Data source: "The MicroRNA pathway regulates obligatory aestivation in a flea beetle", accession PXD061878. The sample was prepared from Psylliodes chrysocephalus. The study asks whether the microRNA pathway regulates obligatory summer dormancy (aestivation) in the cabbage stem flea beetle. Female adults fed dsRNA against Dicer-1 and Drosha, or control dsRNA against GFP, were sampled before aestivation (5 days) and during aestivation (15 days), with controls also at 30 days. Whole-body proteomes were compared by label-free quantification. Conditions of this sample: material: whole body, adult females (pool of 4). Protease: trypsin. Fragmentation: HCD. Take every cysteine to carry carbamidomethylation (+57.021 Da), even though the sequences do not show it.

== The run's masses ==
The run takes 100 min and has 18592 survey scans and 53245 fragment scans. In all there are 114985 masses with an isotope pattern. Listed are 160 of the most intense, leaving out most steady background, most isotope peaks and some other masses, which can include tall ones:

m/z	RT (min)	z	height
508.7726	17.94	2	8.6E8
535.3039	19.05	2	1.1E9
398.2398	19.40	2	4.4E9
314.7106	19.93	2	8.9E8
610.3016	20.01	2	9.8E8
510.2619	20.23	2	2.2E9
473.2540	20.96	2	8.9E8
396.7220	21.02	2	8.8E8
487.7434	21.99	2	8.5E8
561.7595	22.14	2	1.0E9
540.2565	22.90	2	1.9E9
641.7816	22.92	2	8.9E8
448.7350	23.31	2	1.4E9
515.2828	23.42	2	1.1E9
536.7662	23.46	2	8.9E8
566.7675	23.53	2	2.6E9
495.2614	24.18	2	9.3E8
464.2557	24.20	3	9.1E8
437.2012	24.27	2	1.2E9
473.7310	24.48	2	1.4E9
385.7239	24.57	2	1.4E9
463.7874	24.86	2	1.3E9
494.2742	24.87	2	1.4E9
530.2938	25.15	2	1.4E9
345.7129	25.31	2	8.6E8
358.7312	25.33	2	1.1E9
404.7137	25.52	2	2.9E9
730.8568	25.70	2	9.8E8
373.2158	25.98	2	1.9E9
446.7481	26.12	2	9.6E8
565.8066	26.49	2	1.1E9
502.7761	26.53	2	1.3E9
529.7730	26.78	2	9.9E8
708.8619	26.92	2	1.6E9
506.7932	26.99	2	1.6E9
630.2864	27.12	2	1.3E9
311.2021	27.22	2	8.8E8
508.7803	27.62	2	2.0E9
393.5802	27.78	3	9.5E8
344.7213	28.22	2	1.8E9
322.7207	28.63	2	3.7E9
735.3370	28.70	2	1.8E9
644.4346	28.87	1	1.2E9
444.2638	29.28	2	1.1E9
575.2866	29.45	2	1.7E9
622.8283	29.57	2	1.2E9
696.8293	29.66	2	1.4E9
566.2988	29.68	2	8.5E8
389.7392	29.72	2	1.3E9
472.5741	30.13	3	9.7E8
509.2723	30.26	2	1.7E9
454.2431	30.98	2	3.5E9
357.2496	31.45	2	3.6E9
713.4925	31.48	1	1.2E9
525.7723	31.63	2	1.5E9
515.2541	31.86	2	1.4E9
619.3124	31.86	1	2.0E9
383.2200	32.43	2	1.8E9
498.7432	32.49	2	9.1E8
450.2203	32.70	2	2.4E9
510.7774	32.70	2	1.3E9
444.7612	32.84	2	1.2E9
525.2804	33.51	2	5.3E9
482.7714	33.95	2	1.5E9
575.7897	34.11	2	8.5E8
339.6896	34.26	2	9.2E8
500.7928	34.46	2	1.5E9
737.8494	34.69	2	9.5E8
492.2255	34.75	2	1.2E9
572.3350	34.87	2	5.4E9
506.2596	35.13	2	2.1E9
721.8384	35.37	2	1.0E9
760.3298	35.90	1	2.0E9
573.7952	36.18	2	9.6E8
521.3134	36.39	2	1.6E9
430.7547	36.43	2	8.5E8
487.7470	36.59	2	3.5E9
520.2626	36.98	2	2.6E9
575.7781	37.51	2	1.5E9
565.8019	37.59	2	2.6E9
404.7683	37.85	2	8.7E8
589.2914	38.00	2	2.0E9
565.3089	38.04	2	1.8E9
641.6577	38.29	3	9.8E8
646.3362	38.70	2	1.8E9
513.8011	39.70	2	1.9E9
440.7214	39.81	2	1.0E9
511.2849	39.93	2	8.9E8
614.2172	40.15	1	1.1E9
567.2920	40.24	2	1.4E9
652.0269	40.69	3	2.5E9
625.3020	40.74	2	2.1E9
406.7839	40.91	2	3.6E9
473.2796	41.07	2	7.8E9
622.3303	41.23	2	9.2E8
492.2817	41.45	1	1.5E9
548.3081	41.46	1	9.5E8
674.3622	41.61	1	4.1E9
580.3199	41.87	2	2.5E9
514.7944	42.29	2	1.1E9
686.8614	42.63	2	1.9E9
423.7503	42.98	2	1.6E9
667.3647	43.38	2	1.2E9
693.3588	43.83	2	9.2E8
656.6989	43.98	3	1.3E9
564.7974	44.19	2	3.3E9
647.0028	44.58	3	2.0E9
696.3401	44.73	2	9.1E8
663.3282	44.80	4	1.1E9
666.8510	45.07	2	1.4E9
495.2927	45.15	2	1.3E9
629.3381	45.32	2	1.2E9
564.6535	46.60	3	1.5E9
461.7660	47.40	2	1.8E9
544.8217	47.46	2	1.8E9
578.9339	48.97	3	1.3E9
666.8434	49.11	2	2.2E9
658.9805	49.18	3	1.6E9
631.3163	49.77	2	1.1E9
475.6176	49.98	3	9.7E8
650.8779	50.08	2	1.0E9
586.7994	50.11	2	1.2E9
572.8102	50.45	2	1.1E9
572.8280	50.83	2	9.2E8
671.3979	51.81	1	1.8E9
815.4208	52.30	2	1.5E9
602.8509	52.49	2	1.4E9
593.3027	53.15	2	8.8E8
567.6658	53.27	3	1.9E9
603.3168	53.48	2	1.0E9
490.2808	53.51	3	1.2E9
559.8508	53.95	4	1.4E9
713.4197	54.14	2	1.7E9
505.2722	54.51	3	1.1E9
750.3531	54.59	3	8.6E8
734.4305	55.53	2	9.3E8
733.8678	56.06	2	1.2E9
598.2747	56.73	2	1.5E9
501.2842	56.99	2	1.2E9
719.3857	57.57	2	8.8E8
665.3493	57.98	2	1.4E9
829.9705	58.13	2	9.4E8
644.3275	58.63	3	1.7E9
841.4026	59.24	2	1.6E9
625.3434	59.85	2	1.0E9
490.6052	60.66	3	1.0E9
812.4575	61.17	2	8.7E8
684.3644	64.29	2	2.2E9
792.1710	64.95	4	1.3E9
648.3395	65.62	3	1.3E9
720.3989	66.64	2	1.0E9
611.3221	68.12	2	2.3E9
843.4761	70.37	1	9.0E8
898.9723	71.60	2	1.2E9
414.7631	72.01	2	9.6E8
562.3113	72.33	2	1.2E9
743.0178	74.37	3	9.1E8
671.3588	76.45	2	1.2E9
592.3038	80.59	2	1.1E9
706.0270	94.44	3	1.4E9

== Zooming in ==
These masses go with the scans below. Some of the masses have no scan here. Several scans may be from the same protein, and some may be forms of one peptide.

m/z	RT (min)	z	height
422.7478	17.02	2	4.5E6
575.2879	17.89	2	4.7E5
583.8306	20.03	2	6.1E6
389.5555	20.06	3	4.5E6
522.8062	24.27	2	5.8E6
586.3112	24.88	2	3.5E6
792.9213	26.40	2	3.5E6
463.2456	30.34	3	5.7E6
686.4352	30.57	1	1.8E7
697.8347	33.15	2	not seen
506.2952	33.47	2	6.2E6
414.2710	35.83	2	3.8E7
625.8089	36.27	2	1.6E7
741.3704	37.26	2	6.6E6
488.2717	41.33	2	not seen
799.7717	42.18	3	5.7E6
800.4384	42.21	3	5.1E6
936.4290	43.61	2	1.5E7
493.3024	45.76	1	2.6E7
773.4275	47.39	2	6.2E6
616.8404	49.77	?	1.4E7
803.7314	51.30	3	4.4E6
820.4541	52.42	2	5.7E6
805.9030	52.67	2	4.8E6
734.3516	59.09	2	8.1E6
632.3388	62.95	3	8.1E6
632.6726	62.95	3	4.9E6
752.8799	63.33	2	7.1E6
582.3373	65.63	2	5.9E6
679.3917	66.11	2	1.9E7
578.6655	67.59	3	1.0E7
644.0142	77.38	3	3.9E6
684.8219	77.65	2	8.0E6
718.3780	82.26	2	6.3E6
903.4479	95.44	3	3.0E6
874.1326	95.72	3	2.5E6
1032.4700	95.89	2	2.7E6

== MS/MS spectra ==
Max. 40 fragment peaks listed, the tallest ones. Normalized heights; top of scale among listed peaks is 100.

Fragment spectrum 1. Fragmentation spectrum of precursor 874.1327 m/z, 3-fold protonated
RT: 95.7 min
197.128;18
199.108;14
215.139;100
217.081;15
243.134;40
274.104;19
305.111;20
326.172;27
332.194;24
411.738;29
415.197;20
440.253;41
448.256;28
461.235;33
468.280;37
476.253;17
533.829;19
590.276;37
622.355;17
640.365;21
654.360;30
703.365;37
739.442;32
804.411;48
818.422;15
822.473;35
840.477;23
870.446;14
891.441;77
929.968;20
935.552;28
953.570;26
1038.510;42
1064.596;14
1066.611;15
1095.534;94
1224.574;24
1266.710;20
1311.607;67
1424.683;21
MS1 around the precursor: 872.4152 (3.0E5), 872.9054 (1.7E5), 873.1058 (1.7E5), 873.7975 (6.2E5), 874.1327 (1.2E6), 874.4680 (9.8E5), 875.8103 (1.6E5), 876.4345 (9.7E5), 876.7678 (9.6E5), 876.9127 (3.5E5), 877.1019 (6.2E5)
Interpreted peaks:
332.194 → y3 +NAK
461.235 → y4 +E
590.276 → y5 +E
703.365 → y6 +L
804.411 → y7 +T
891.441 → y8 +S
1038.510 → y9 +F
1095.534 → y10 +G
1224.574 → y11 +E
1311.607 → y12 +S
1424.683 → y13 +L
243.134 → b2 +EI
1064.596 → b10-H2O
215.139 → a2
199.108 → internal PT
217.081 → internal SE
274.104 → internal SEG
440.253 → internal PTLQ
640.365 → internal PTLQSL
Candidates:
1. EIPTLQSLVTLLSEGFSTLEENAK selected as M+1 99%
From: KASH domain-containing protein (PSYICH_LOCUS12718, A0A9P0D983)

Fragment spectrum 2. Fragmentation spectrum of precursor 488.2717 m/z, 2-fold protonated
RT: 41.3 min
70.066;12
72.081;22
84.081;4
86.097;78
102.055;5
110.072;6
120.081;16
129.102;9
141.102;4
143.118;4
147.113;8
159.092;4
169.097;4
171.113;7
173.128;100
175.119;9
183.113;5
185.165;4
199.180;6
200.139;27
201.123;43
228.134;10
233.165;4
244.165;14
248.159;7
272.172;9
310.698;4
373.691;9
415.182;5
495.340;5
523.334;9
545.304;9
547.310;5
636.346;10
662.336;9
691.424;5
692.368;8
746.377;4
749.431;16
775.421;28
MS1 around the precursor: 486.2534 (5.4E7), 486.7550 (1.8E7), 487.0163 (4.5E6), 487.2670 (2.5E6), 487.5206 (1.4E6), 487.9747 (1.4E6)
Interpreted peaks:
147.113 → y1 +K
248.159 → y2 +T
547.310 → y5 +DAL
662.336 → y6 +D
775.421 → y7 +L
201.123 → b2 +SI
129.102 → y1-H2O
183.113 → b2-H2O
173.128 → a2
415.182 → internal LDDA
84.081 → imm. K-NH3
86.097 → imm. L/I
Candidates:
1. SILDDALTK 99%
From: KASH domain-containing protein (PSYICH_LOCUS12718, A0A9P0D983)

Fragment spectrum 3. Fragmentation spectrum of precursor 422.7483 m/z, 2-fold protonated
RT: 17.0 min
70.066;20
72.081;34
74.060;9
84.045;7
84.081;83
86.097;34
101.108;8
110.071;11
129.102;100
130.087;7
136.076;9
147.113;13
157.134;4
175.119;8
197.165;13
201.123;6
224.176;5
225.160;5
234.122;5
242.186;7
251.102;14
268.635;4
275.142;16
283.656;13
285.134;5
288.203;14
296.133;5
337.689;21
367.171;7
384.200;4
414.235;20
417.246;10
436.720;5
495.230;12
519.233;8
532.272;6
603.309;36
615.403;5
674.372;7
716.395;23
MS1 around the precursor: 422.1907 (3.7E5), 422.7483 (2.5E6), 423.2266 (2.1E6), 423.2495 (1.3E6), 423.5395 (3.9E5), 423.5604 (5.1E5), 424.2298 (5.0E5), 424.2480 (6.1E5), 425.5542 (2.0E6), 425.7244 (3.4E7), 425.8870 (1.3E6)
Interpreted peaks:
175.119 → y1 +R
288.203 → y2 +I
417.246 → y3 +E
603.309 → y5 +Q(deam)G
716.395 → y6 +L
242.186 → b2 +KL
224.176 → b2-H2O
225.160 → b2-NH3
101.108 → a1
414.235 → precursor-NH3^2+
84.045 → imm. E-H2O
84.081 → imm. K-NH3
86.097 → imm. L/I
Candidates:
1. KLQ(deam)GEIR 90%
2. KLPHGHR 5%
From: KASH domain-containing protein (PSYICH_LOCUS12718, A0A9P0D983)

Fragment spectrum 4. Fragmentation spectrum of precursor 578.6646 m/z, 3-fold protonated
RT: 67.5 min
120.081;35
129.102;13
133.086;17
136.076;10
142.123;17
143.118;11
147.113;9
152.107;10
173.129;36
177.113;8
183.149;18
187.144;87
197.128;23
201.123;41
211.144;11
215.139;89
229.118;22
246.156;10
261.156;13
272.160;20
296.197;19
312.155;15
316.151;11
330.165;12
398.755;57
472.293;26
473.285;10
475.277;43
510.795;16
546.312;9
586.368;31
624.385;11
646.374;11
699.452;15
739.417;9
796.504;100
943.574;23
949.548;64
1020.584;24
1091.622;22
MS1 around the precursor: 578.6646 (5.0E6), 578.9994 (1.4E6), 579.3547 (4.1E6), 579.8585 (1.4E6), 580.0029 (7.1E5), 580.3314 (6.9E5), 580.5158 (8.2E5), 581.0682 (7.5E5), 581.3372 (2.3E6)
Interpreted peaks:
147.113 → y1 +K
261.156 → y2 +N
624.385 → y5 +HLL
739.417 → y6 +D
949.548 → y8 +PL
475.277 → y8^2+
1020.584 → y9 +A
510.795 → y9^2+
1091.622 → y10 +A
546.312 → y10^2+
646.374 → y12^2+ +SL
215.139 → b2 +LT
129.102 → y1-H2O
197.128 → b2-H2O
296.197 → b3-H2O
187.144 → a2
173.129 → internal TV-CO
183.149 → internal PL-CO
201.123 → internal TV
211.144 → internal PL
229.118 → internal VE
272.160 → internal SLA
312.155 → internal TVE-H2O
316.151 → internal VES
330.165 → internal TVE
Candidates:
1. LTVESLAAPLDHLLNK 99%
From: KASH domain-containing protein (PSYICH_LOCUS12718, A0A9P0D983)
Probable second peptide in the scan: TLFPIIANLR, charge 2, m/z 579.36; its peaks: y4 473.285, y5 586.368, y6 699.452, y7 796.504, y8 943.574

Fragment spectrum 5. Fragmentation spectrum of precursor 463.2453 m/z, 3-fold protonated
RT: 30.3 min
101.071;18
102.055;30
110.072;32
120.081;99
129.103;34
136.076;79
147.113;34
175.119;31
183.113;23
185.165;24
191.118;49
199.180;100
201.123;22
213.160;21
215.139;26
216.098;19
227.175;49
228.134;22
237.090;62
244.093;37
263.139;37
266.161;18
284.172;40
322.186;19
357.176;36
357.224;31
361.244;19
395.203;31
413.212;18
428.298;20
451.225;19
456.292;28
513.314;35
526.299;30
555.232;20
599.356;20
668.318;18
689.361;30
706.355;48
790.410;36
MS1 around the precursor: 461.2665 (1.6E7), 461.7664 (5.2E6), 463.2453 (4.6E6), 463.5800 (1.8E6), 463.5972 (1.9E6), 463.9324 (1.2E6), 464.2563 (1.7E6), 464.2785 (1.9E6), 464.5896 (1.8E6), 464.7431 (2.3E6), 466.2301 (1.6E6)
Interpreted peaks:
147.113 → y1 +K
284.172 → y2 +H
413.212 → y3 +E
526.299 → y4 +I
689.361 → y5 +Y
790.410 → y6 +T
228.134 → b2 +LN
357.176 → b3 +E
129.103 → y1-H2O
266.161 → y2-H2O
395.203 → y3-H2O
451.225 → y7-NH3^2+
101.071 → imm. Q
102.055 → imm. E
110.072 → imm. H
136.076 → imm. Y
Candidates:
1. LNELQTYIEHK 99%
From: KASH domain-containing protein (PSYICH_LOCUS12718, A0A9P0D983)

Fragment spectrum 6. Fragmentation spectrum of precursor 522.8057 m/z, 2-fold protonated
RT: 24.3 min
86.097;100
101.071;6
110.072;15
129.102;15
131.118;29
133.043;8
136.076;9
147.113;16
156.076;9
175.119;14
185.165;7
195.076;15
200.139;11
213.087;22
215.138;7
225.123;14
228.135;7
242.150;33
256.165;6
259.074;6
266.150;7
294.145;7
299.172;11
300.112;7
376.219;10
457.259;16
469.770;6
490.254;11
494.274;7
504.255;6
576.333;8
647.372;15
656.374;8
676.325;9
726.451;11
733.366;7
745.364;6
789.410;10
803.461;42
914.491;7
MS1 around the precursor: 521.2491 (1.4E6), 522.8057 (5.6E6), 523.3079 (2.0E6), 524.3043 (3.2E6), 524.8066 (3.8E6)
Interpreted peaks:
147.113 → y1 +K
376.219 → y3 +TQ
576.333 → y5 +SL
647.372 → y6 +A
803.461 → y8 +GV
242.150 → b2 +LQ
299.172 → b3 +G
129.102 → y1-H2O
914.491 → y9-NH3
457.259 → y9-H2O^2+
225.123 → b2-NH3
215.138 → internal LT
228.135 → internal GVA
86.097 → imm. L/I
101.071 → imm. Q
Candidates:
1. LQGVASLTQK 99%
From: KASH domain-containing protein (PSYICH_LOCUS12718, A0A9P0D983)

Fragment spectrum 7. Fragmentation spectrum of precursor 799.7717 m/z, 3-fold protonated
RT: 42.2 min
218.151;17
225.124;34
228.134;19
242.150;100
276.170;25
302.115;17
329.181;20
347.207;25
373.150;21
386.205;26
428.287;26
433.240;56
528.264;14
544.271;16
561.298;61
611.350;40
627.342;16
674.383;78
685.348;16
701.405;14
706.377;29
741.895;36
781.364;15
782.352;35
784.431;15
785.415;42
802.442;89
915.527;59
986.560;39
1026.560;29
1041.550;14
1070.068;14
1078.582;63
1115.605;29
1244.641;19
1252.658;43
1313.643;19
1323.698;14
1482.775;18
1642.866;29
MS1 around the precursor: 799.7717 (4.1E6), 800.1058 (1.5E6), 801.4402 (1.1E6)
Interpreted peaks:
218.151 → y2 +AK
433.240 → y4 +SQ
561.298 → y5 +Q
674.383 → y6 +I
802.442 → y7 +Q
915.527 → y8 +I
986.560 → y9 +A
1115.605 → y10 +E
1244.641 → y11 +E
1642.866 → y15
1078.582 → y20^2+
242.150 → b2 +LQ
329.181 → b3 +S
386.205 → b4 +G
627.342 → b6 +LQ
706.377 → b13^2+
1482.775 → b14 +A
741.895 → b14^2+
1026.560 → b19^2+
544.271 → y5-NH3
784.431 → y7-H2O
785.415 → y7-NH3
1070.068 → y20-NH3^2+
225.124 → b2-NH3
528.264 → internal PSTLE
Candidates:
1. LQSGLQKPSTLEEAIQIQSQAK 99%
From: KASH domain-containing protein (PSYICH_LOCUS12718, A0A9P0D983)

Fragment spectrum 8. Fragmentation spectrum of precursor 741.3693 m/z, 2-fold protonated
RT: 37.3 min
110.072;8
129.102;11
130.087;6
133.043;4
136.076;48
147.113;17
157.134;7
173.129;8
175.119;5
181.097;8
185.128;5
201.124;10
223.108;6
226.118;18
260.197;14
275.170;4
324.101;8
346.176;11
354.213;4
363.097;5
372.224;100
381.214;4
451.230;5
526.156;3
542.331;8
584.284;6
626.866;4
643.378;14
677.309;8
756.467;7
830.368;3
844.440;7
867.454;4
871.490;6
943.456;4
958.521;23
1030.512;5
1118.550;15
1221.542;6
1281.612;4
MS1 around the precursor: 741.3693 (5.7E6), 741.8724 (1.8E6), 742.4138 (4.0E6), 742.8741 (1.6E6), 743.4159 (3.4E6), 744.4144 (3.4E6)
Interpreted peaks:
147.113 → y1 +K
275.170 → y2 +Q
372.224 → y3 +P
542.331 → y5 +GI
643.378 → y6 +T
756.467 → y7 +I
871.490 → y8 +D
958.521 → y9 +S
1118.550 → y10 +C
1281.612 → y11 +Y
201.124 → b2 +LS
129.102 → y1-H2O
130.087 → y1-NH3
354.213 → y3-H2O
346.176 → b3-H2O
173.129 → a2
226.118 → internal PQ
324.101 → internal YC
363.097 → internal CSD
133.043 → imm. C(cam)
136.076 → imm. Y
Candidates:
1. LSYCSDITGIPQK 99%
From: KASH domain-containing protein (PSYICH_LOCUS12718, A0A9P0D983)

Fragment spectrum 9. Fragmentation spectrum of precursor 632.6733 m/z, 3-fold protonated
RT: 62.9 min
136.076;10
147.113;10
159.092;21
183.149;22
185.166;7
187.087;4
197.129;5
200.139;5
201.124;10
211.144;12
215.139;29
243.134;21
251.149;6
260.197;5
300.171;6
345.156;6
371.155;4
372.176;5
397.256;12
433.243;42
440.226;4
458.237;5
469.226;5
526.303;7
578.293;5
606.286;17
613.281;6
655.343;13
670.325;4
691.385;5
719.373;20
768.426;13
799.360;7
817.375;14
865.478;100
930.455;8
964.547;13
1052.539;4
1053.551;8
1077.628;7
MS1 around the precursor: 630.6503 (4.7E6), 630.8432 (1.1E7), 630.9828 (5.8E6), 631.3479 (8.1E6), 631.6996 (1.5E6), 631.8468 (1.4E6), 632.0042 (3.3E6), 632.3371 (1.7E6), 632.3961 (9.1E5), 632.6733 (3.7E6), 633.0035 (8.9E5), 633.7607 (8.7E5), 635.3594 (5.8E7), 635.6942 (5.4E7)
Interpreted peaks:
147.113 → y1 +K
260.197 → y2 +L
397.256 → y3 +H
526.303 → y4 +E
655.343 → y5 +E
768.426 → y6 +L
865.478 → y7 +P
433.243 → y7^2+
964.547 → y8 +V
1077.628 → y9 +L
243.134 → b2 +LE
372.176 → b3 +E
817.375 → b7
930.455 → b8 +L
613.281 → b6-H2O
799.360 → b7-H2O
215.139 → a2
183.149 → internal PL-CO
197.129 → internal VP
211.144 → internal PL
251.149 → internal HL
300.171 → internal WL
345.156 → internal SAW
458.237 → internal SAWL
469.226 → internal PLEE
606.286 → internal PLEEH
719.373 → internal PLEEHL
159.092 → imm. W
Candidates:
1. LEETSAWLVPLEEHLK selected as M+2 99%
From: KASH domain-containing protein (PSYICH_LOCUS12718, A0A9P0D983)

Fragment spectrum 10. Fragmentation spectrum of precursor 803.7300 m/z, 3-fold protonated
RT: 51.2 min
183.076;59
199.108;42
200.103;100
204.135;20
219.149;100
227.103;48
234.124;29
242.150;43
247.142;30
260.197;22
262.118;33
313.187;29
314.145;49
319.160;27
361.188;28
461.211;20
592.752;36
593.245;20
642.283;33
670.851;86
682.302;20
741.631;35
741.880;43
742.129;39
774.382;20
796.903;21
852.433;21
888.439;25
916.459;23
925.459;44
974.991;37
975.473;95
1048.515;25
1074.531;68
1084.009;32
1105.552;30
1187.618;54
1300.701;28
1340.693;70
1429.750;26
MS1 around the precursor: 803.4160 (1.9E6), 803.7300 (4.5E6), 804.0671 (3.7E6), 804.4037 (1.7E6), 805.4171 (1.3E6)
Interpreted peaks:
774.382 → y6
888.439 → y7 +N
975.473 → y8 +S
1074.531 → y9 +V
1187.618 → y10 +I
1300.701 → y11 +I
1429.750 → y12 +E
796.903 → y13^2+ +Y
925.459 → y15^2+ +EQ
974.991 → y16^2+ +V
1048.515 → y17^2+ +F
1105.552 → y18^2+ +N
200.103 → b2 +AQ
314.145 → b3 +N
461.211 → b4 +F
852.433 → y14-NH3^2+
916.459 → y15-H2O^2+
183.076 → b2-NH3
219.149 → internal FV-CO
234.124 → internal NF-CO
247.142 → internal FV
262.118 → internal NF
361.188 → internal NFV
Candidates:
1. AQNFVEQYEIIVSNHQQYAK 99%
From: KASH domain-containing protein (PSYICH_LOCUS12718, A0A9P0D983)

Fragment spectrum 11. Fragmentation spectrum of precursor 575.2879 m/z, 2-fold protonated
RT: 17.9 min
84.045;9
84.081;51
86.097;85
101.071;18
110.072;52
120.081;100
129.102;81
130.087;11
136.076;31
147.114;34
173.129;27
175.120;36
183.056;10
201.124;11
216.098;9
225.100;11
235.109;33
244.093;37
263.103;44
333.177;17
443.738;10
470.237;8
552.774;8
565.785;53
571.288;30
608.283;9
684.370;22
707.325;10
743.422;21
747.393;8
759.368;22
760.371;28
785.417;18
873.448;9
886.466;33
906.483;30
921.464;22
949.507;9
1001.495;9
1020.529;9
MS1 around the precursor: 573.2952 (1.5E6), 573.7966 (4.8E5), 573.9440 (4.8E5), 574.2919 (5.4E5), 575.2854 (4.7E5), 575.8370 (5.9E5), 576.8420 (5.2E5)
Interpreted peaks:
147.114 → y1 +K
333.177 → y3 +AD
470.237 → y4 +H
571.288 → y5 +T
684.370 → y6 +I
785.417 → y7 +T
886.466 → y8 +T
443.738 → y8^2+
1001.495 → y9 +D
263.103 → b2 +FD
129.102 → y1-H2O
130.087 → y1-NH3
235.109 → a2
565.785 → precursor-H2O^2+
84.081 → imm. K-NH3
86.097 → imm. L/I
110.072 → imm. H
120.081 → imm. F
Candidates:
1. FDTTITHADK selected as M+1 90%
From: KASH domain-containing protein (PSYICH_LOCUS12718, A0A9P0D983)

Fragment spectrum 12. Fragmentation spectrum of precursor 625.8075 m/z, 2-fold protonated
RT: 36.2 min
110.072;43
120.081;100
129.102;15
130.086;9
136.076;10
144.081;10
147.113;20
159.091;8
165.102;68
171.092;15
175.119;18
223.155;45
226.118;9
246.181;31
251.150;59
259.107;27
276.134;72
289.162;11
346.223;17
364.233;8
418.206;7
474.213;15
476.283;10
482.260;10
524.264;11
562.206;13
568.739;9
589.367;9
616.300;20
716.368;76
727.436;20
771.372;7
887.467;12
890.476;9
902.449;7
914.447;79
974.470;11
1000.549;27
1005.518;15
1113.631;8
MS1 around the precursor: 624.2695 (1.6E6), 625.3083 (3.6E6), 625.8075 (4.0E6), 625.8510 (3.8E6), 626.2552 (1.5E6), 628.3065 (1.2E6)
Interpreted peaks:
175.119 → y1 +R
476.283 → y4 +TVT
589.367 → y5 +I
890.476 → y7 +DW
616.300 → precursor-H2O^2+
159.091 → imm. W
Candidates:
1. QCADWITVTR selected as M+1 65%
2. something unlisted 35%
From: KASH domain-containing protein (PSYICH_LOCUS12718, A0A9P0D983), if the peptide is right

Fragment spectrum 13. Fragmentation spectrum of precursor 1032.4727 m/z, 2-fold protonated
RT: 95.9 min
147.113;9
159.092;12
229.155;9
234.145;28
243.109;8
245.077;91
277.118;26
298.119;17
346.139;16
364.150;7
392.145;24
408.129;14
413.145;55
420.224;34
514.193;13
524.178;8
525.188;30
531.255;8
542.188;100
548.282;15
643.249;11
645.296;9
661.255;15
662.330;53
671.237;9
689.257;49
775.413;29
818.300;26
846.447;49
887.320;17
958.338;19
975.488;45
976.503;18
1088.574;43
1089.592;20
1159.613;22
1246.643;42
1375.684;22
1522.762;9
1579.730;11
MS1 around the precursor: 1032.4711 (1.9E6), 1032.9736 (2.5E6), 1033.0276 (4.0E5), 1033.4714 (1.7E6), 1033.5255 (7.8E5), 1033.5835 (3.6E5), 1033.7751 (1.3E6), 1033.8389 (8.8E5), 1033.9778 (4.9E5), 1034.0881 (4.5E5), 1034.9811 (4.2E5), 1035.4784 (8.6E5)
Interpreted peaks:
147.113 → y1 +K
234.145 → y2 +S
420.224 → y3 +W
548.282 → y4 +Q
662.330 → y5 +N
775.413 → y6 +L
846.447 → y7 +A
975.488 → y8 +E
1088.574 → y9 +L
1159.613 → y10 +A
1246.643 → y11 +S
1375.684 → y12 +E
1522.762 → y13 +F
298.119 → b2 +(pyro)-QW
413.145 → b3 +D
542.188 → b4 +E
689.257 → b5 +F
818.300 → b6 +E
531.255 → y4-NH3
645.296 → y5-NH3
524.178 → b4-H2O
887.320 → b7-H2O
514.193 → a4
243.109 → internal NQ
245.077 → internal DE
277.118 → internal EF
346.139 → internal FES-H2O
364.150 → internal FES
392.145 → internal DEF
159.092 → imm. W
Candidates:
1. (pyro)-QWDEFESALEALNQWSK 99%
From: KASH domain-containing protein (PSYICH_LOCUS12718, A0A9P0D983)

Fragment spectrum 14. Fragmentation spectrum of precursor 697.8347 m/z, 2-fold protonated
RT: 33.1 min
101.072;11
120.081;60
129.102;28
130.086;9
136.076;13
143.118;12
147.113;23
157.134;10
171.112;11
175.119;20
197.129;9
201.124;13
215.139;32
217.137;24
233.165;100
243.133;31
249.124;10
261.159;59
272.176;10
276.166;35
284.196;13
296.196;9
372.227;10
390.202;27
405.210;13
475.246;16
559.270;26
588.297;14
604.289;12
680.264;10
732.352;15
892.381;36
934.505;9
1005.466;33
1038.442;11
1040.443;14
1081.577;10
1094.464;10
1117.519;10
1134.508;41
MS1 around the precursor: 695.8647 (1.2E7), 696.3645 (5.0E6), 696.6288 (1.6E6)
Interpreted peaks:
147.113 → y1 +K
475.246 → y4 +AQE
604.289 → y5 +E
732.352 → y6 +Q
892.381 → y7 +C
1005.466 → y8 +L
1134.508 → y9 +E
261.159 → b2 +FL
390.202 → b3 +E
129.102 → y1-H2O
130.086 → y1-NH3
233.165 → a2
215.139 → internal LE-CO
243.133 → internal LE
101.072 → imm. Q
120.081 → imm. F
Candidates:
1. FLELCQEAQEK 99%
From: KASH domain-containing protein (PSYICH_LOCUS12718, A0A9P0D983)

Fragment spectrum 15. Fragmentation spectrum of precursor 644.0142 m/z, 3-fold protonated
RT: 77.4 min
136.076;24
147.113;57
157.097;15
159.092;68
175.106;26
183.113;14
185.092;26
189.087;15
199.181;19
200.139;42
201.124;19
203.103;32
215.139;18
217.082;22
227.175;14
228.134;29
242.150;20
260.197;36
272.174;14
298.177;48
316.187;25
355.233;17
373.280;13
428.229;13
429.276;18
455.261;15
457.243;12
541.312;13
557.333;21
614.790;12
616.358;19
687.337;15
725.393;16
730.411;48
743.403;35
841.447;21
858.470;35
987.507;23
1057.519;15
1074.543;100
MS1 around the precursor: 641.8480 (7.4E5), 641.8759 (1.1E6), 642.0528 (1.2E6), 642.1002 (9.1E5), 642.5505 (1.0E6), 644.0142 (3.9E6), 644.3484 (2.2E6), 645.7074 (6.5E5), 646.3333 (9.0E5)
Interpreted peaks:
147.113 → y1 +K
260.197 → y2 +I
373.280 → y3 +I
616.358 → y5 +NE
730.411 → y6 +N
858.470 → y7 +Q
987.507 → y8 +E
1074.543 → y9 +S
203.103 → b2 +TT
316.187 → b3 +L
429.276 → b4 +L
557.333 → b5 +Q
743.403 → b6 +W
841.447 → y7-NH3
1057.519 → y9-NH3
185.092 → b2-H2O
298.177 → b3-H2O
725.393 → b6-H2O
175.106 → a2
183.113 → internal LS-H2O
189.087 → internal SE-CO
199.181 → internal LL-CO
201.124 → internal LS
215.139 → internal TL
217.082 → internal SE
227.175 → internal LL
242.150 → internal LQ
355.233 → internal LLQ
428.229 → internal LQW
541.312 → internal LLQW
159.092 → imm. W
Candidates:
1. TTLLQWLSEQNNEIIK 99%
From: KASH domain-containing protein (PSYICH_LOCUS12718, A0A9P0D983)

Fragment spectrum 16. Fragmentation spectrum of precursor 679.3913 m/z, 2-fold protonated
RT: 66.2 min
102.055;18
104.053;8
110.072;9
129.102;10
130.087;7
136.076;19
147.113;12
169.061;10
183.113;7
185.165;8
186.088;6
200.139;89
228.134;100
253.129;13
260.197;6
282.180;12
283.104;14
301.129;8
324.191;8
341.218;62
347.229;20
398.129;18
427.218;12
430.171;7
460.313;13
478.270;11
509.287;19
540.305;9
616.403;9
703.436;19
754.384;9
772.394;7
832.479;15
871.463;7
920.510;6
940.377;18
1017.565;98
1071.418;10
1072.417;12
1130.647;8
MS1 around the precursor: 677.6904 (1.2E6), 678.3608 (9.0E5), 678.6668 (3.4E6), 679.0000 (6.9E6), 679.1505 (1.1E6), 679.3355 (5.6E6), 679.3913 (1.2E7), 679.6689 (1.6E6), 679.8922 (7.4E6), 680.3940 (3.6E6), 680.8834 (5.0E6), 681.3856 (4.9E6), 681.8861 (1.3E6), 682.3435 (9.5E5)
Interpreted peaks:
147.113 → y1 +K
478.270 → y4 +TMV
920.510 → y8
1017.565 → y9 +P
509.287 → y9^2+
1130.647 → y10 +I
228.134 → b2 +NL
341.218 → b3 +I
129.102 → y1-H2O
130.087 → y1-NH3
324.191 → b3-NH3
200.139 → a2
427.218 → internal PSLE
540.305 → internal PSLEI
102.055 → imm. E
104.053 → imm. M
Candidates:
1. NLIPSLEITMVK 90%
From: KASH domain-containing protein (PSYICH_LOCUS12718, A0A9P0D983)

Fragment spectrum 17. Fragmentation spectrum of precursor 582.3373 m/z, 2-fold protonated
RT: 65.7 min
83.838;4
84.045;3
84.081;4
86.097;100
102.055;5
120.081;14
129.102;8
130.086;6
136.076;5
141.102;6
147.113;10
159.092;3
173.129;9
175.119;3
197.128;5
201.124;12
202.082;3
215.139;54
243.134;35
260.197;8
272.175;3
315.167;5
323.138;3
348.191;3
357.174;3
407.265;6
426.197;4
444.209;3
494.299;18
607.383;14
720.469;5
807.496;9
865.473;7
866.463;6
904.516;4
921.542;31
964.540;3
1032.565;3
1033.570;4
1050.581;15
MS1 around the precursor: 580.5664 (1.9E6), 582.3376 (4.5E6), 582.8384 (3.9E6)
Interpreted peaks:
147.113 → y1 +K
260.197 → y2 +L
407.265 → y3 +F
494.299 → y4 +S
607.383 → y5 +L
720.469 → y6 +L
807.496 → y7 +S
921.542 → y8 +N
1050.581 → y9 +E
243.134 → b2 +IE
357.174 → b3 +N
444.209 → b4 +S
129.102 → y1-H2O
130.086 → y1-NH3
904.516 → y8-NH3
1032.565 → y9-H2O
426.197 → b4-H2O
215.139 → a2
173.129 → internal SL-CO
201.124 → internal SL
202.082 → internal NS
315.167 → internal NSL
348.191 → internal LSF
84.045 → imm. E-H2O
84.081 → imm. K-NH3
86.097 → imm. L/I
102.055 → imm. E
120.081 → imm. F
Candidates:
1. IENSLLSFLK 99%
From: KASH domain-containing protein (PSYICH_LOCUS12718, A0A9P0D983)

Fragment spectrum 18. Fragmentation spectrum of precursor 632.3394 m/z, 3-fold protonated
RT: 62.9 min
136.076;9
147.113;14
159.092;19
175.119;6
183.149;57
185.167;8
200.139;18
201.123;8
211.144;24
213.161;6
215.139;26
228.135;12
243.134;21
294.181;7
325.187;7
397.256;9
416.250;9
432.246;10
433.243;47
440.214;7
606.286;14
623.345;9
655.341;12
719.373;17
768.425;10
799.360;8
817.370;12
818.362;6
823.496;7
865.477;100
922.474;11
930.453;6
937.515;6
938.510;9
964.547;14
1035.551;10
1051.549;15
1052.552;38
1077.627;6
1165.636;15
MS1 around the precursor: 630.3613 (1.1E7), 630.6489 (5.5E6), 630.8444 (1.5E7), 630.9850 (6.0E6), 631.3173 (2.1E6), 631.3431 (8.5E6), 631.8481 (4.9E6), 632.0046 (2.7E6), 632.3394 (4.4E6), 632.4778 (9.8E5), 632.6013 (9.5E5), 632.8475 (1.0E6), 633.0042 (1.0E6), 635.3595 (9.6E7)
Interpreted peaks:
147.113 → y1 +K
397.256 → y3 +HL
655.341 → y5 +EE
768.425 → y6 +L
865.477 → y7 +P
433.243 → y7^2+
964.547 → y8 +V
1077.627 → y9 +L
243.134 → b2 +LE
817.370 → b7
930.453 → b8 +L
799.360 → b7-H2O
215.139 → a2
183.149 → internal PL-CO
185.167 → internal LV-CO
211.144 → internal PL
213.161 → internal LV
606.286 → internal PLEEH
719.373 → internal PLEEHL
159.092 → imm. W
Candidates:
1. LEETSAWLVPLEEHLK selected as M+1 99%
From: KASH domain-containing protein (PSYICH_LOCUS12718, A0A9P0D983)

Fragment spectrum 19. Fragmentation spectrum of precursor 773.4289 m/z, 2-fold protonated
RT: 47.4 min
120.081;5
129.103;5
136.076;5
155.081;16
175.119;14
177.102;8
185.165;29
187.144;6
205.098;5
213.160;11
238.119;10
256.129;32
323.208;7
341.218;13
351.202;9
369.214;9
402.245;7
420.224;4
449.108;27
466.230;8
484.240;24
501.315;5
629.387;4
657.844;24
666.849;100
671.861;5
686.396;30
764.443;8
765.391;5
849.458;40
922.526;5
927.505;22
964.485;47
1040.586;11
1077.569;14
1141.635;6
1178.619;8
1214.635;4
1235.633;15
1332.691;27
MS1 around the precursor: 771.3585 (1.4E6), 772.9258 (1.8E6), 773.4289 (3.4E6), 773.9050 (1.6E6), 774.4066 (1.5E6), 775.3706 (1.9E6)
Interpreted peaks:
175.119 → y1 +R
402.245 → y3 +NI
501.315 → y4 +V
686.396 → y6 +GQ
849.458 → y7 +Y
964.485 → y8 +D
1077.569 → y9 +I
1178.619 → y10 +T
1235.633 → y11 +G
1332.691 → y12 +P
666.849 → y12^2+
213.160 → b2 +VI
657.844 → y12-H2O^2+
185.165 → a2
155.081 → internal PG
238.119 → internal PGT-H2O
256.129 → internal PGT
369.214 → internal IPGT
484.240 → internal PGTID
136.076 → imm. Y
Candidates:
1. VIPGTIDYGQVNIR selected as M+1 99%
From: KASH domain-containing protein (PSYICH_LOCUS12718, A0A9P0D983)

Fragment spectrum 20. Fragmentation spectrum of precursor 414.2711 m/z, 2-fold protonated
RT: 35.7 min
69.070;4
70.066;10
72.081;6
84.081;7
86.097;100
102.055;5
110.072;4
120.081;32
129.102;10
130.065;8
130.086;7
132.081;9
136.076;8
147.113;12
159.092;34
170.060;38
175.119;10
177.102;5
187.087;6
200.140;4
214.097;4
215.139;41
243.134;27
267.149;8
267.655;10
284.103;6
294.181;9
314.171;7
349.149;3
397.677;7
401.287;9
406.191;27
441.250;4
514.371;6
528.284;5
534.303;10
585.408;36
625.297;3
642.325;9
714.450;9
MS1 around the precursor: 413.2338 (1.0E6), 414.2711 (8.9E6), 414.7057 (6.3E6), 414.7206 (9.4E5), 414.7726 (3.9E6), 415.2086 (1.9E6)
Interpreted peaks:
175.119 → y1 +R
401.287 → y3 +LI
514.371 → y4 +I
585.408 → y5 +A
714.450 → y6 +E
243.134 → b2 +IE
314.171 → b3 +A
215.139 → a2
86.097 → imm. L/I
102.055 → imm. E
Candidates:
1. IEAILIR 50%
2. LEALIIR 50%
From: KASH domain-containing protein (PSYICH_LOCUS12718, A0A9P0D983)

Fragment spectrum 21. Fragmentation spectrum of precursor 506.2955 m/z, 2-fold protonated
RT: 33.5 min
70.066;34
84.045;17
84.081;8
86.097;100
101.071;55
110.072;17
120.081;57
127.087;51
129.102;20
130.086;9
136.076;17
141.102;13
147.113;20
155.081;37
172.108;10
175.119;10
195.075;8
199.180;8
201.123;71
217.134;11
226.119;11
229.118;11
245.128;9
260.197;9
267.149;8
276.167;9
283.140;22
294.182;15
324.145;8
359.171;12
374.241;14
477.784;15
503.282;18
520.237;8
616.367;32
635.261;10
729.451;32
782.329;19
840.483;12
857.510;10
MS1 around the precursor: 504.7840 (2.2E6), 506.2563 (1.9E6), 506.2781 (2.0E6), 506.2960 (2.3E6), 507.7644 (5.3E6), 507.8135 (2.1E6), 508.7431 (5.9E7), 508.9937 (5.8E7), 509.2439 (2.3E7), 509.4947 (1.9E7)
Interpreted peaks:
147.113 → y1 +K
260.197 → y2 +L
374.241 → y3 +N
503.282 → y4 +E
616.367 → y5 +L
729.451 → y6 +L
857.510 → y7 +Q
477.784 → y8^2+ +P
155.081 → b2 +GP
283.140 → b3 +Q
129.102 → y1-H2O
130.086 → y1-NH3
840.483 → y7-NH3
127.087 → a2
226.119 → internal PQ
70.066 → imm. P
84.045 → imm. E-H2O
84.081 → imm. K-NH3
86.097 → imm. L/I
101.071 → imm. Q
Candidates:
1. GPQLLENLK 99%
From: KASH domain-containing protein (PSYICH_LOCUS12718, A0A9P0D983)

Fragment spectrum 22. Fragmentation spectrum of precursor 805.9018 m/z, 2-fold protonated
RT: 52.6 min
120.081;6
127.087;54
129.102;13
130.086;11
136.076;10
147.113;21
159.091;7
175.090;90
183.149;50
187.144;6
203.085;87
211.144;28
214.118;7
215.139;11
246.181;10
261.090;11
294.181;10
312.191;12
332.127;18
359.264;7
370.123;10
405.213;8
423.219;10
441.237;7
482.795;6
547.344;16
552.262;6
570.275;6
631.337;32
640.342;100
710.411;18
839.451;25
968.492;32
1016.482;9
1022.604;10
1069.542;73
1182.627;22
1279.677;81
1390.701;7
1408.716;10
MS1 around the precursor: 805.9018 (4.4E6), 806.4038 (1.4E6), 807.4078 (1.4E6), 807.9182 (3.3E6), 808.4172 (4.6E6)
Interpreted peaks:
147.113 → y1 +K
246.181 → y2 +V
359.264 → y3 +L
547.344 → y5 +ST
710.411 → y6 +Y
839.451 → y7 +E
968.492 → y8 +E
1069.542 → y9 +T
1182.627 → y10 +L
1279.677 → y11 +P
640.342 → y11^2+
1408.716 → y12 +E
203.085 → b2 +AM
332.127 → b3 +E
129.102 → y1-H2O
130.086 → y1-NH3
631.337 → y11-H2O^2+
1390.701 → y12-H2O
175.090 → a2
183.149 → internal PL-CO
187.144 → internal LT-CO
211.144 → internal PL
215.139 → internal LT
261.090 → internal ME
294.181 → internal PLT-H2O
312.191 → internal PLT
441.237 → internal EPLT
570.275 → internal PLTEE
136.076 → imm. Y
Candidates:
1. AMEPLTEEYSTLVK 99%
From: KASH domain-containing protein (PSYICH_LOCUS12718, A0A9P0D983)

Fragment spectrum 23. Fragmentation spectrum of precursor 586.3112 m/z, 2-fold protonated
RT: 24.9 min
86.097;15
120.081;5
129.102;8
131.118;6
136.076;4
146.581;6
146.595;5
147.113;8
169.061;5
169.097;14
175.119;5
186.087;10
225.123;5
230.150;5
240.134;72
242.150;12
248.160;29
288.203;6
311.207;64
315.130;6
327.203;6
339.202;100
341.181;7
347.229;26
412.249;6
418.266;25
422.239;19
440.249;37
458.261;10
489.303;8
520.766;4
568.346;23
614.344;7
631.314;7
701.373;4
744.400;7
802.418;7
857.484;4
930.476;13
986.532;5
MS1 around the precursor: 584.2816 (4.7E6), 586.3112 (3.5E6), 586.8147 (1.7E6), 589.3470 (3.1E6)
Interpreted peaks:
175.119 → y1 +R
288.203 → y2 +I
631.314 → y5 +NND
744.400 → y6 +I
857.484 → y7 +L
986.532 → y8 +E
186.087 → b2 +GQ
315.130 → b3 +E
169.061 → b2-NH3
86.097 → imm. L/I
Candidates:
1. GQELINNDIR 90%
From: KASH domain-containing protein (PSYICH_LOCUS12718, A0A9P0D983)

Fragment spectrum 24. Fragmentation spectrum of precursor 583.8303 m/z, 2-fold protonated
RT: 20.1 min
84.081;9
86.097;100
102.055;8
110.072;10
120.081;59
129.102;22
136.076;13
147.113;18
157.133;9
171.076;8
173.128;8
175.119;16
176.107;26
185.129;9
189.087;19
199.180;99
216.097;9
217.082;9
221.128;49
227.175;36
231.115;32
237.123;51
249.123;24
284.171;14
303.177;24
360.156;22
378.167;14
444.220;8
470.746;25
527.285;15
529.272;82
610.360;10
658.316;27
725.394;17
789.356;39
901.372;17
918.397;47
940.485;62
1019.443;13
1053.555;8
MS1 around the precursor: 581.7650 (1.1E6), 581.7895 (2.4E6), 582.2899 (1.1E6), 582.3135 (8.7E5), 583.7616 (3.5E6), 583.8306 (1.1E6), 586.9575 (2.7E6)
Interpreted peaks:
147.113 → y1 +K
284.171 → y2 +H
610.360 → y5 +VNL
725.394 → y6 +D
940.485 → y8 +SQ
470.746 → y8^2+
1053.555 → y9 +L
527.285 → y9^2+
227.175 → b2 +IL
129.102 → y1-H2O
199.180 → a2
84.081 → imm. K-NH3
86.097 → imm. L/I
110.072 → imm. H
Candidates:
1. ILSQDVNLHK 99%
From: KASH domain-containing protein (PSYICH_LOCUS12718, A0A9P0D983)

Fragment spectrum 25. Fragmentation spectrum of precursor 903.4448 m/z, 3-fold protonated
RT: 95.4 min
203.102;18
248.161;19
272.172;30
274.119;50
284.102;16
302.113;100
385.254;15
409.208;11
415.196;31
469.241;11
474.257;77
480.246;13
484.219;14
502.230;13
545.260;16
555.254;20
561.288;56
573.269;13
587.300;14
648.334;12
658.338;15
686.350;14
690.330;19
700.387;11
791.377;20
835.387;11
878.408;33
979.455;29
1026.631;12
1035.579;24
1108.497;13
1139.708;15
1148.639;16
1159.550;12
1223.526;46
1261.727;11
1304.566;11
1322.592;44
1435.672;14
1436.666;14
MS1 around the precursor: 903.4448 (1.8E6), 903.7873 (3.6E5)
Interpreted peaks:
248.161 → y2 +TK
474.257 → y4 +PE
561.288 → y5 +S
690.330 → y6 +E
791.377 → y7 +T
878.408 → y8 +S
979.455 → y9 +T
1108.497 → y10 +E
1223.526 → y11 +D
1322.592 → y12 +V
1435.672 → y13 +I
302.113 → b2 +DW
415.196 → b3 +L
502.230 → b4 +S
573.269 → b5 +A
686.350 → b6 +L
284.102 → b2-H2O
484.219 → b4-H2O
555.254 → b5-H2O
274.119 → a2
203.102 → internal TT
1436.666 → y13 M+1
Candidates:
1. DWLSALTTEAALIVDETSTESPETK selected as M+1 99%
From: KASH domain-containing protein (PSYICH_LOCUS12718, A0A9P0D983)

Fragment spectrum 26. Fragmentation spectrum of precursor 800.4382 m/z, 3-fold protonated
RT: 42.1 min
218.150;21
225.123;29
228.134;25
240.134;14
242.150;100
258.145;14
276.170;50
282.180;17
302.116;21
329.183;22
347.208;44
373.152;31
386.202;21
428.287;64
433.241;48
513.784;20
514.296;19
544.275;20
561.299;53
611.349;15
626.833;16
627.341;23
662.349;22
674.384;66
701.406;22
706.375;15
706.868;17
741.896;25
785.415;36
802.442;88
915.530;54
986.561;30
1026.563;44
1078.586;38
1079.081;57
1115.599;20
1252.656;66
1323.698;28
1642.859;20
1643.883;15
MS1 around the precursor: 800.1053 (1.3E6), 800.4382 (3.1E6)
Interpreted peaks:
218.150 → y2 +AK
433.241 → y4 +SQ
561.299 → y5 +Q
674.384 → y6 +I
802.442 → y7 +Q
915.530 → y8 +I
986.561 → y9 +A
1115.599 → y10 +E
1642.859 → y15
1078.586 → y20^2+
242.150 → b2 +LQ
329.183 → b3 +S
386.202 → b4 +G
627.341 → b6 +LQ
706.375 → b13^2+
741.896 → b14^2+ +A
1026.563 → b19^2+
544.275 → y5-NH3
785.415 → y7-NH3
225.123 → b2-NH3
240.134 → internal SGL-H2O
258.145 → internal SGL
1079.081 → y20^2+ M+1
Candidates:
1. LQSGLQKPSTLEEAIQIQSQAK selected as M+2 99%
From: KASH domain-containing protein (PSYICH_LOCUS12718, A0A9P0D983)

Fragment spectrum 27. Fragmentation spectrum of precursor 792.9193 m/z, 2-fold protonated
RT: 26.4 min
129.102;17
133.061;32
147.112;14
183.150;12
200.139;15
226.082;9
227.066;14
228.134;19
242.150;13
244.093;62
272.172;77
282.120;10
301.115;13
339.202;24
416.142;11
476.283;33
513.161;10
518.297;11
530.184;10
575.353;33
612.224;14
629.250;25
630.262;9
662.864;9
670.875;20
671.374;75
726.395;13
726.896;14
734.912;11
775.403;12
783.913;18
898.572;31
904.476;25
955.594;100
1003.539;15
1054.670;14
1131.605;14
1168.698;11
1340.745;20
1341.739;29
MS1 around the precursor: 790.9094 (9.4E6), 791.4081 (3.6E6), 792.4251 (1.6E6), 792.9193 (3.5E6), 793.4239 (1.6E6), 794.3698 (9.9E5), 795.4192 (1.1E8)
Interpreted peaks:
147.112 → y1 +K
518.297 → y4 +KEN
904.476 → y8
1003.539 → y9 +V
1131.605 → y10 +Q
1341.739 → y12 +PL
671.374 → y12^2+
244.093 → b2 +DQ
129.102 → y1-H2O
662.864 → y12-NH3^2+
726.395 → y13-H2O^2+
726.896 → y13-NH3^2+
226.082 → b2-H2O
227.066 → b2-NH3
783.913 → precursor-H2O^2+
339.202 → internal QPL
Candidates:
1. DQPLQVSLADKENK 90%
From: KASH domain-containing protein (PSYICH_LOCUS12718, A0A9P0D983)
Probable second peptide in the scan: DQGDNVGPLIVSNKK, charge 2, m/z 792.42; its peaks: b3 301.115, b4 416.142, y4 476.283, b5 530.184, y5 575.353, b6 629.250, y8 898.572, y9 955.594, y10 1054.670

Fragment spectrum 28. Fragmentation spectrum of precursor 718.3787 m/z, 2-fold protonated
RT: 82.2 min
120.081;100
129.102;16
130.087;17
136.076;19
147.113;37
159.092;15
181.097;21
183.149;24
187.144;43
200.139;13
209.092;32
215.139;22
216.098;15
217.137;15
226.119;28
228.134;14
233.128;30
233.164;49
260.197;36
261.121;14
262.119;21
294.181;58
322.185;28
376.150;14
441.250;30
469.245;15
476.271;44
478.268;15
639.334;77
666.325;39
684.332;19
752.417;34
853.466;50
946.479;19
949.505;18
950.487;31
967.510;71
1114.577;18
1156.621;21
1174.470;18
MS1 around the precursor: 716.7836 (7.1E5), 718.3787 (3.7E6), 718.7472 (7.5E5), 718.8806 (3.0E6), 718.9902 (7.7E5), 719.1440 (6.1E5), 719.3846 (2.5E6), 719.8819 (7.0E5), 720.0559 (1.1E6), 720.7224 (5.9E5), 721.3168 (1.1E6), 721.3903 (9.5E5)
Interpreted peaks:
147.113 → y1 +K
260.197 → y2 +I
476.271 → y4 +SE
639.334 → y5 +Y
752.417 → y6 +I
853.466 → y7 +T
967.510 → y8 +N
1114.577 → y9 +F
209.092 → b2 +(pyro)-QP
469.245 → b4 +LF
684.332 → b6 +NT
129.102 → y1-H2O
130.087 → y1-NH3
949.505 → y8-H2O
950.487 → y8-NH3
666.325 → b6-H2O
181.097 → a2
294.181 → a3
441.250 → a4
187.144 → internal TI-CO
215.139 → internal TI
216.098 → internal NT
262.119 → internal FN
120.081 → imm. F
136.076 → imm. Y
Candidates:
1. (pyro)-QPLFNTIYSEIK 99%
From: KASH domain-containing protein (PSYICH_LOCUS12718, A0A9P0D983)

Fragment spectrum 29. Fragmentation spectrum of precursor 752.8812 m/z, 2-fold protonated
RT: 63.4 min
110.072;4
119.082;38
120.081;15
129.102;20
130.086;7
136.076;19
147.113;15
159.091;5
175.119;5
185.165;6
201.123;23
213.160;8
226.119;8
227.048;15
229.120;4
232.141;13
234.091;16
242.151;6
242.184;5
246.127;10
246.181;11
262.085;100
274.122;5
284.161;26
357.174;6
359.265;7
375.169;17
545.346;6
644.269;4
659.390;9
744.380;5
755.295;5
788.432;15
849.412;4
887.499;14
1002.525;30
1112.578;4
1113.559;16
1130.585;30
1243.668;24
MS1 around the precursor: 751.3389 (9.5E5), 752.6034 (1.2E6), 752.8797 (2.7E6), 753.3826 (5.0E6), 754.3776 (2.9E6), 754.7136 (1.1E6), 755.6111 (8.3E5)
Interpreted peaks:
147.113 → y1 +K
246.181 → y2 +V
359.265 → y3 +L
545.346 → y4 +W
659.390 → y5 +N
788.432 → y6 +E
887.499 → y7 +V
1002.525 → y8 +D
1130.585 → y9 +Q
1243.668 → y10 +I
262.085 → b2 +TC
375.169 → b3 +I
129.102 → y1-H2O
130.086 → y1-NH3
1112.578 → y9-H2O
1113.559 → y9-NH3
234.091 → a2
185.165 → internal LV-CO
201.123 → internal VE-CO
213.160 → internal LV
229.120 → internal VE
242.151 → internal IQ
246.127 → internal CI-CO
274.122 → internal CI
159.091 → imm. W
Candidates:
1. TCIQDVENWLVK 90%
From: KASH domain-containing protein (PSYICH_LOCUS12718, A0A9P0D983)

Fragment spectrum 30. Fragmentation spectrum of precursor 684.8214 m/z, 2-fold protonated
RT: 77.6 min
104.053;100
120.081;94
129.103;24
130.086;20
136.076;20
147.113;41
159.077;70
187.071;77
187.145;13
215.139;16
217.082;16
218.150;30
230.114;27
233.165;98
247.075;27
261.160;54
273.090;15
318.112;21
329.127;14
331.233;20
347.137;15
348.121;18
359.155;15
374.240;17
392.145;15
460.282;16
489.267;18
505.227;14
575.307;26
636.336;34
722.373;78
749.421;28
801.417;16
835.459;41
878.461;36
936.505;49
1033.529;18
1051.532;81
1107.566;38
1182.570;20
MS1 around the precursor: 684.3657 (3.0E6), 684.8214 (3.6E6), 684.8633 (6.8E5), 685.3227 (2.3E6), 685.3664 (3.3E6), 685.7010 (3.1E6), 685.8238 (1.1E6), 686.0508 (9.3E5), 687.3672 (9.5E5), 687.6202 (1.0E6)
Interpreted peaks:
147.113 → y1 +K
218.150 → y2 +A
331.233 → y3 +I
575.307 → y5 +DE
722.373 → y6 +F
835.459 → y7 +L
936.505 → y8 +T
1051.532 → y9 +D
1182.570 → y10 +M
187.071 → b2 +DA
318.112 → b3 +M
129.103 → y1-H2O
130.086 → y1-NH3
1033.529 → y9-H2O
159.077 → a2
187.145 → internal TL-CO
215.139 → internal TL
217.082 → internal DT
247.075 → internal MD
348.121 → internal MDT
392.145 → internal FDE
505.227 → internal LFDE
104.053 → imm. M
120.081 → imm. F
Candidates:
1. DAMDTLFDEIAK 99%
From: KASH domain-containing protein (PSYICH_LOCUS12718, A0A9P0D983)
Probable second peptide in the scan: FLTQEIFDNLK, charge 2, m/z 684.36; its peaks: b2 261.160, y3 374.240, y4 489.267, y5 636.336, y6 749.421, y7 878.461, y9 1107.566

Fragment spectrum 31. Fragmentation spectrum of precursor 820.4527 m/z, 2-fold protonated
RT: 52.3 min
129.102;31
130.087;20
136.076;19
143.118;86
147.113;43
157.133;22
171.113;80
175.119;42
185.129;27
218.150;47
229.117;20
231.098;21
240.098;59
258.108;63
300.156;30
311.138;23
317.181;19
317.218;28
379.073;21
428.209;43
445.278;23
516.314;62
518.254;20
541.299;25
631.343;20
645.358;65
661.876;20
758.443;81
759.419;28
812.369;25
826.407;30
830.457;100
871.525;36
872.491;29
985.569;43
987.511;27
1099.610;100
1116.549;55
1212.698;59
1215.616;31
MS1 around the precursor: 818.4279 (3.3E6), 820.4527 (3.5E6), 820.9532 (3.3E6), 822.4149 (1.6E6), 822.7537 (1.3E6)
Interpreted peaks:
147.113 → y1 +K
218.150 → y2 +A
317.218 → y3 +V
445.278 → y4 +Q
516.314 → y5 +A
645.358 → y6 +E
758.443 → y7 +L
871.525 → y8 +L
985.569 → y9 +N
1099.610 → y10 +N
1212.698 → y11 +L
171.113 → b2 +AV
300.156 → b3 +E
541.299 → b5 +QL
129.102 → y1-H2O
130.087 → y1-NH3
661.876 → y12-H2O^2+
143.118 → a2
229.117 → internal VE
240.098 → internal EQ-H2O
258.108 → internal EQ
Candidates:
1. AVEQLNNLLEAQVAK 99%
From: KASH domain-containing protein (PSYICH_LOCUS12718, A0A9P0D983)

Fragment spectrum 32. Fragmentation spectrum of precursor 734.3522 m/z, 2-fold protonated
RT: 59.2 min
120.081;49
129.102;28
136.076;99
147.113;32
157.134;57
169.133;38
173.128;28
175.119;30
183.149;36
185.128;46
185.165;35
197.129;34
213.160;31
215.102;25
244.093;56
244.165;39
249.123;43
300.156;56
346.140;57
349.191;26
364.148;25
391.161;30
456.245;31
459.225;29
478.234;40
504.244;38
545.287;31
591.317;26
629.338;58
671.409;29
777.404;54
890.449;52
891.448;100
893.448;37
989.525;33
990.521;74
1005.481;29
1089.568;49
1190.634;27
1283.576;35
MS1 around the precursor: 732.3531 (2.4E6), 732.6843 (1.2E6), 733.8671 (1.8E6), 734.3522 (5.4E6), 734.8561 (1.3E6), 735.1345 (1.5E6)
Interpreted peaks:
147.113 → y1 +K
349.191 → y3 +AM
478.234 → y4 +E
591.317 → y5 +L
777.404 → y6 +W
891.448 → y7 +N
1005.481 → y8 +N
1283.576 → y10 +DY
185.128 → b2 +IA
300.156 → b3 +D
129.102 → y1-H2O
157.134 → a2
136.076 → imm. Y
Candidates:
1. IADYNNWLEAMK 99%
From: KASH domain-containing protein (PSYICH_LOCUS12718, A0A9P0D983)

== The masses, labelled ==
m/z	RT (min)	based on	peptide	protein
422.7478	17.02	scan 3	KLQ(deam)GEIR	KASH domain-containing protein (A0A9P0D983)
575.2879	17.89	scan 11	FDTTITHADK selected as M+1	KASH domain-containing protein (A0A9P0D983)
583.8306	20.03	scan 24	ILSQDVNLHK	KASH domain-containing protein (A0A9P0D983)
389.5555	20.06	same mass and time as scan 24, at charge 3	ILSQDVNLHK	KASH domain-containing protein (A0A9P0D983)
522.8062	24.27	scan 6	LQGVASLTQK	KASH domain-containing protein (A0A9P0D983)
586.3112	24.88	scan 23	GQELINNDIR	KASH domain-containing protein (A0A9P0D983)
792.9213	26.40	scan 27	DQPLQVSLADKENK	KASH domain-containing protein (A0A9P0D983)
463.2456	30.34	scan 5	LNELQTYIEHK	KASH domain-containing protein (A0A9P0D983)
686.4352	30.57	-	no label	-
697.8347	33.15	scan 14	FLELCQEAQEK	KASH domain-containing protein (A0A9P0D983)
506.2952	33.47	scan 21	GPQLLENLK	KASH domain-containing protein (A0A9P0D983)
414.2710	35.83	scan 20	IEAILIR (I or L uncertain)	KASH domain-containing protein (A0A9P0D983)
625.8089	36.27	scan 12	QCADWITVTR selected as M+1 (uncertain)	KASH domain-containing protein (A0A9P0D983), if the peptide is right
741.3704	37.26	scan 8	LSYCSDITGIPQK	KASH domain-containing protein (A0A9P0D983)
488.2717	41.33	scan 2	SILDDALTK	KASH domain-containing protein (A0A9P0D983)
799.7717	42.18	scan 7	LQSGLQKPSTLEEAIQIQSQAK	KASH domain-containing protein (A0A9P0D983)
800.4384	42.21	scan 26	LQSGLQKPSTLEEAIQIQSQAK selected as M+2	KASH domain-containing protein (A0A9P0D983)
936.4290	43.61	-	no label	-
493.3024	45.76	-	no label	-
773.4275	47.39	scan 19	VIPGTIDYGQVNIR selected as M+1	KASH domain-containing protein (A0A9P0D983)
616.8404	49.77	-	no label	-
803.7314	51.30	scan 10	AQNFVEQYEIIVSNHQQYAK	KASH domain-containing protein (A0A9P0D983)
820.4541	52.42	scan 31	AVEQLNNLLEAQVAK	KASH domain-containing protein (A0A9P0D983)
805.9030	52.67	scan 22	AMEPLTEEYSTLVK	KASH domain-containing protein (A0A9P0D983)
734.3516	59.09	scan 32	IADYNNWLEAMK	KASH domain-containing protein (A0A9P0D983)
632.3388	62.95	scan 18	LEETSAWLVPLEEHLK selected as M+1	KASH domain-containing protein (A0A9P0D983)
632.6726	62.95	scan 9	LEETSAWLVPLEEHLK selected as M+2	KASH domain-containing protein (A0A9P0D983)
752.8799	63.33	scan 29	TCIQDVENWLVK	KASH domain-containing protein (A0A9P0D983)
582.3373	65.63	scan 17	IENSLLSFLK	KASH domain-containing protein (A0A9P0D983)
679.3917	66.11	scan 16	NLIPSLEITMVK	KASH domain-containing protein (A0A9P0D983)
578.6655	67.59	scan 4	LTVESLAAPLDHLLNK	KASH domain-containing protein (A0A9P0D983)
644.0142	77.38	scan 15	TTLLQWLSEQNNEIIK	KASH domain-containing protein (A0A9P0D983)
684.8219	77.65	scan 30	DAMDTLFDEIAK	KASH domain-containing protein (A0A9P0D983)
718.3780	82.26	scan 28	(pyro)-QPLFNTIYSEIK	KASH domain-containing protein (A0A9P0D983)
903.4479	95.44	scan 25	DWLSALTTEAALIVDETSTESPETK selected as M+1	KASH domain-containing protein (A0A9P0D983)
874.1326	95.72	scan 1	EIPTLQSLVTLLSEGFSTLEENAK selected as M+1	KASH domain-containing protein (A0A9P0D983)
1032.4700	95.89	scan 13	(pyro)-QWDEFESALEALNQWSK	KASH domain-containing protein (A0A9P0D983)

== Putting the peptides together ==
- Scans 1, 2, 3, 4, 5, 6, 7, 8, 9, 10, 11, 13, 14, 15, 16, 17, 18, 19, 20, 21, 22, 23, 24, 25, 26, 27, 28, 29, 30, 31 and 32: 29 peptides of KASH domain-containing protein (PSYICH_LOCUS12718, A0A9P0D983). These scans cover residues 47-53, 56-67, 416-437, 450-459, 616-627, 659-670, 680-693, 854-868, 1043-1058, 1105-1128, 1228-1247, 1468-1479, 1613-1622, 1684-1708, 1762-1772, 2145-2153, 2202-2218, 2226-2239, 2315-2330, 2580-2590, 2852-2863, 2965-2984, 3044-3057, 3130-3136, 3212-3224, 3292-3300, 3439-3454 and 3480-3489 of its 17371 residues. Scan 12 may belong here too.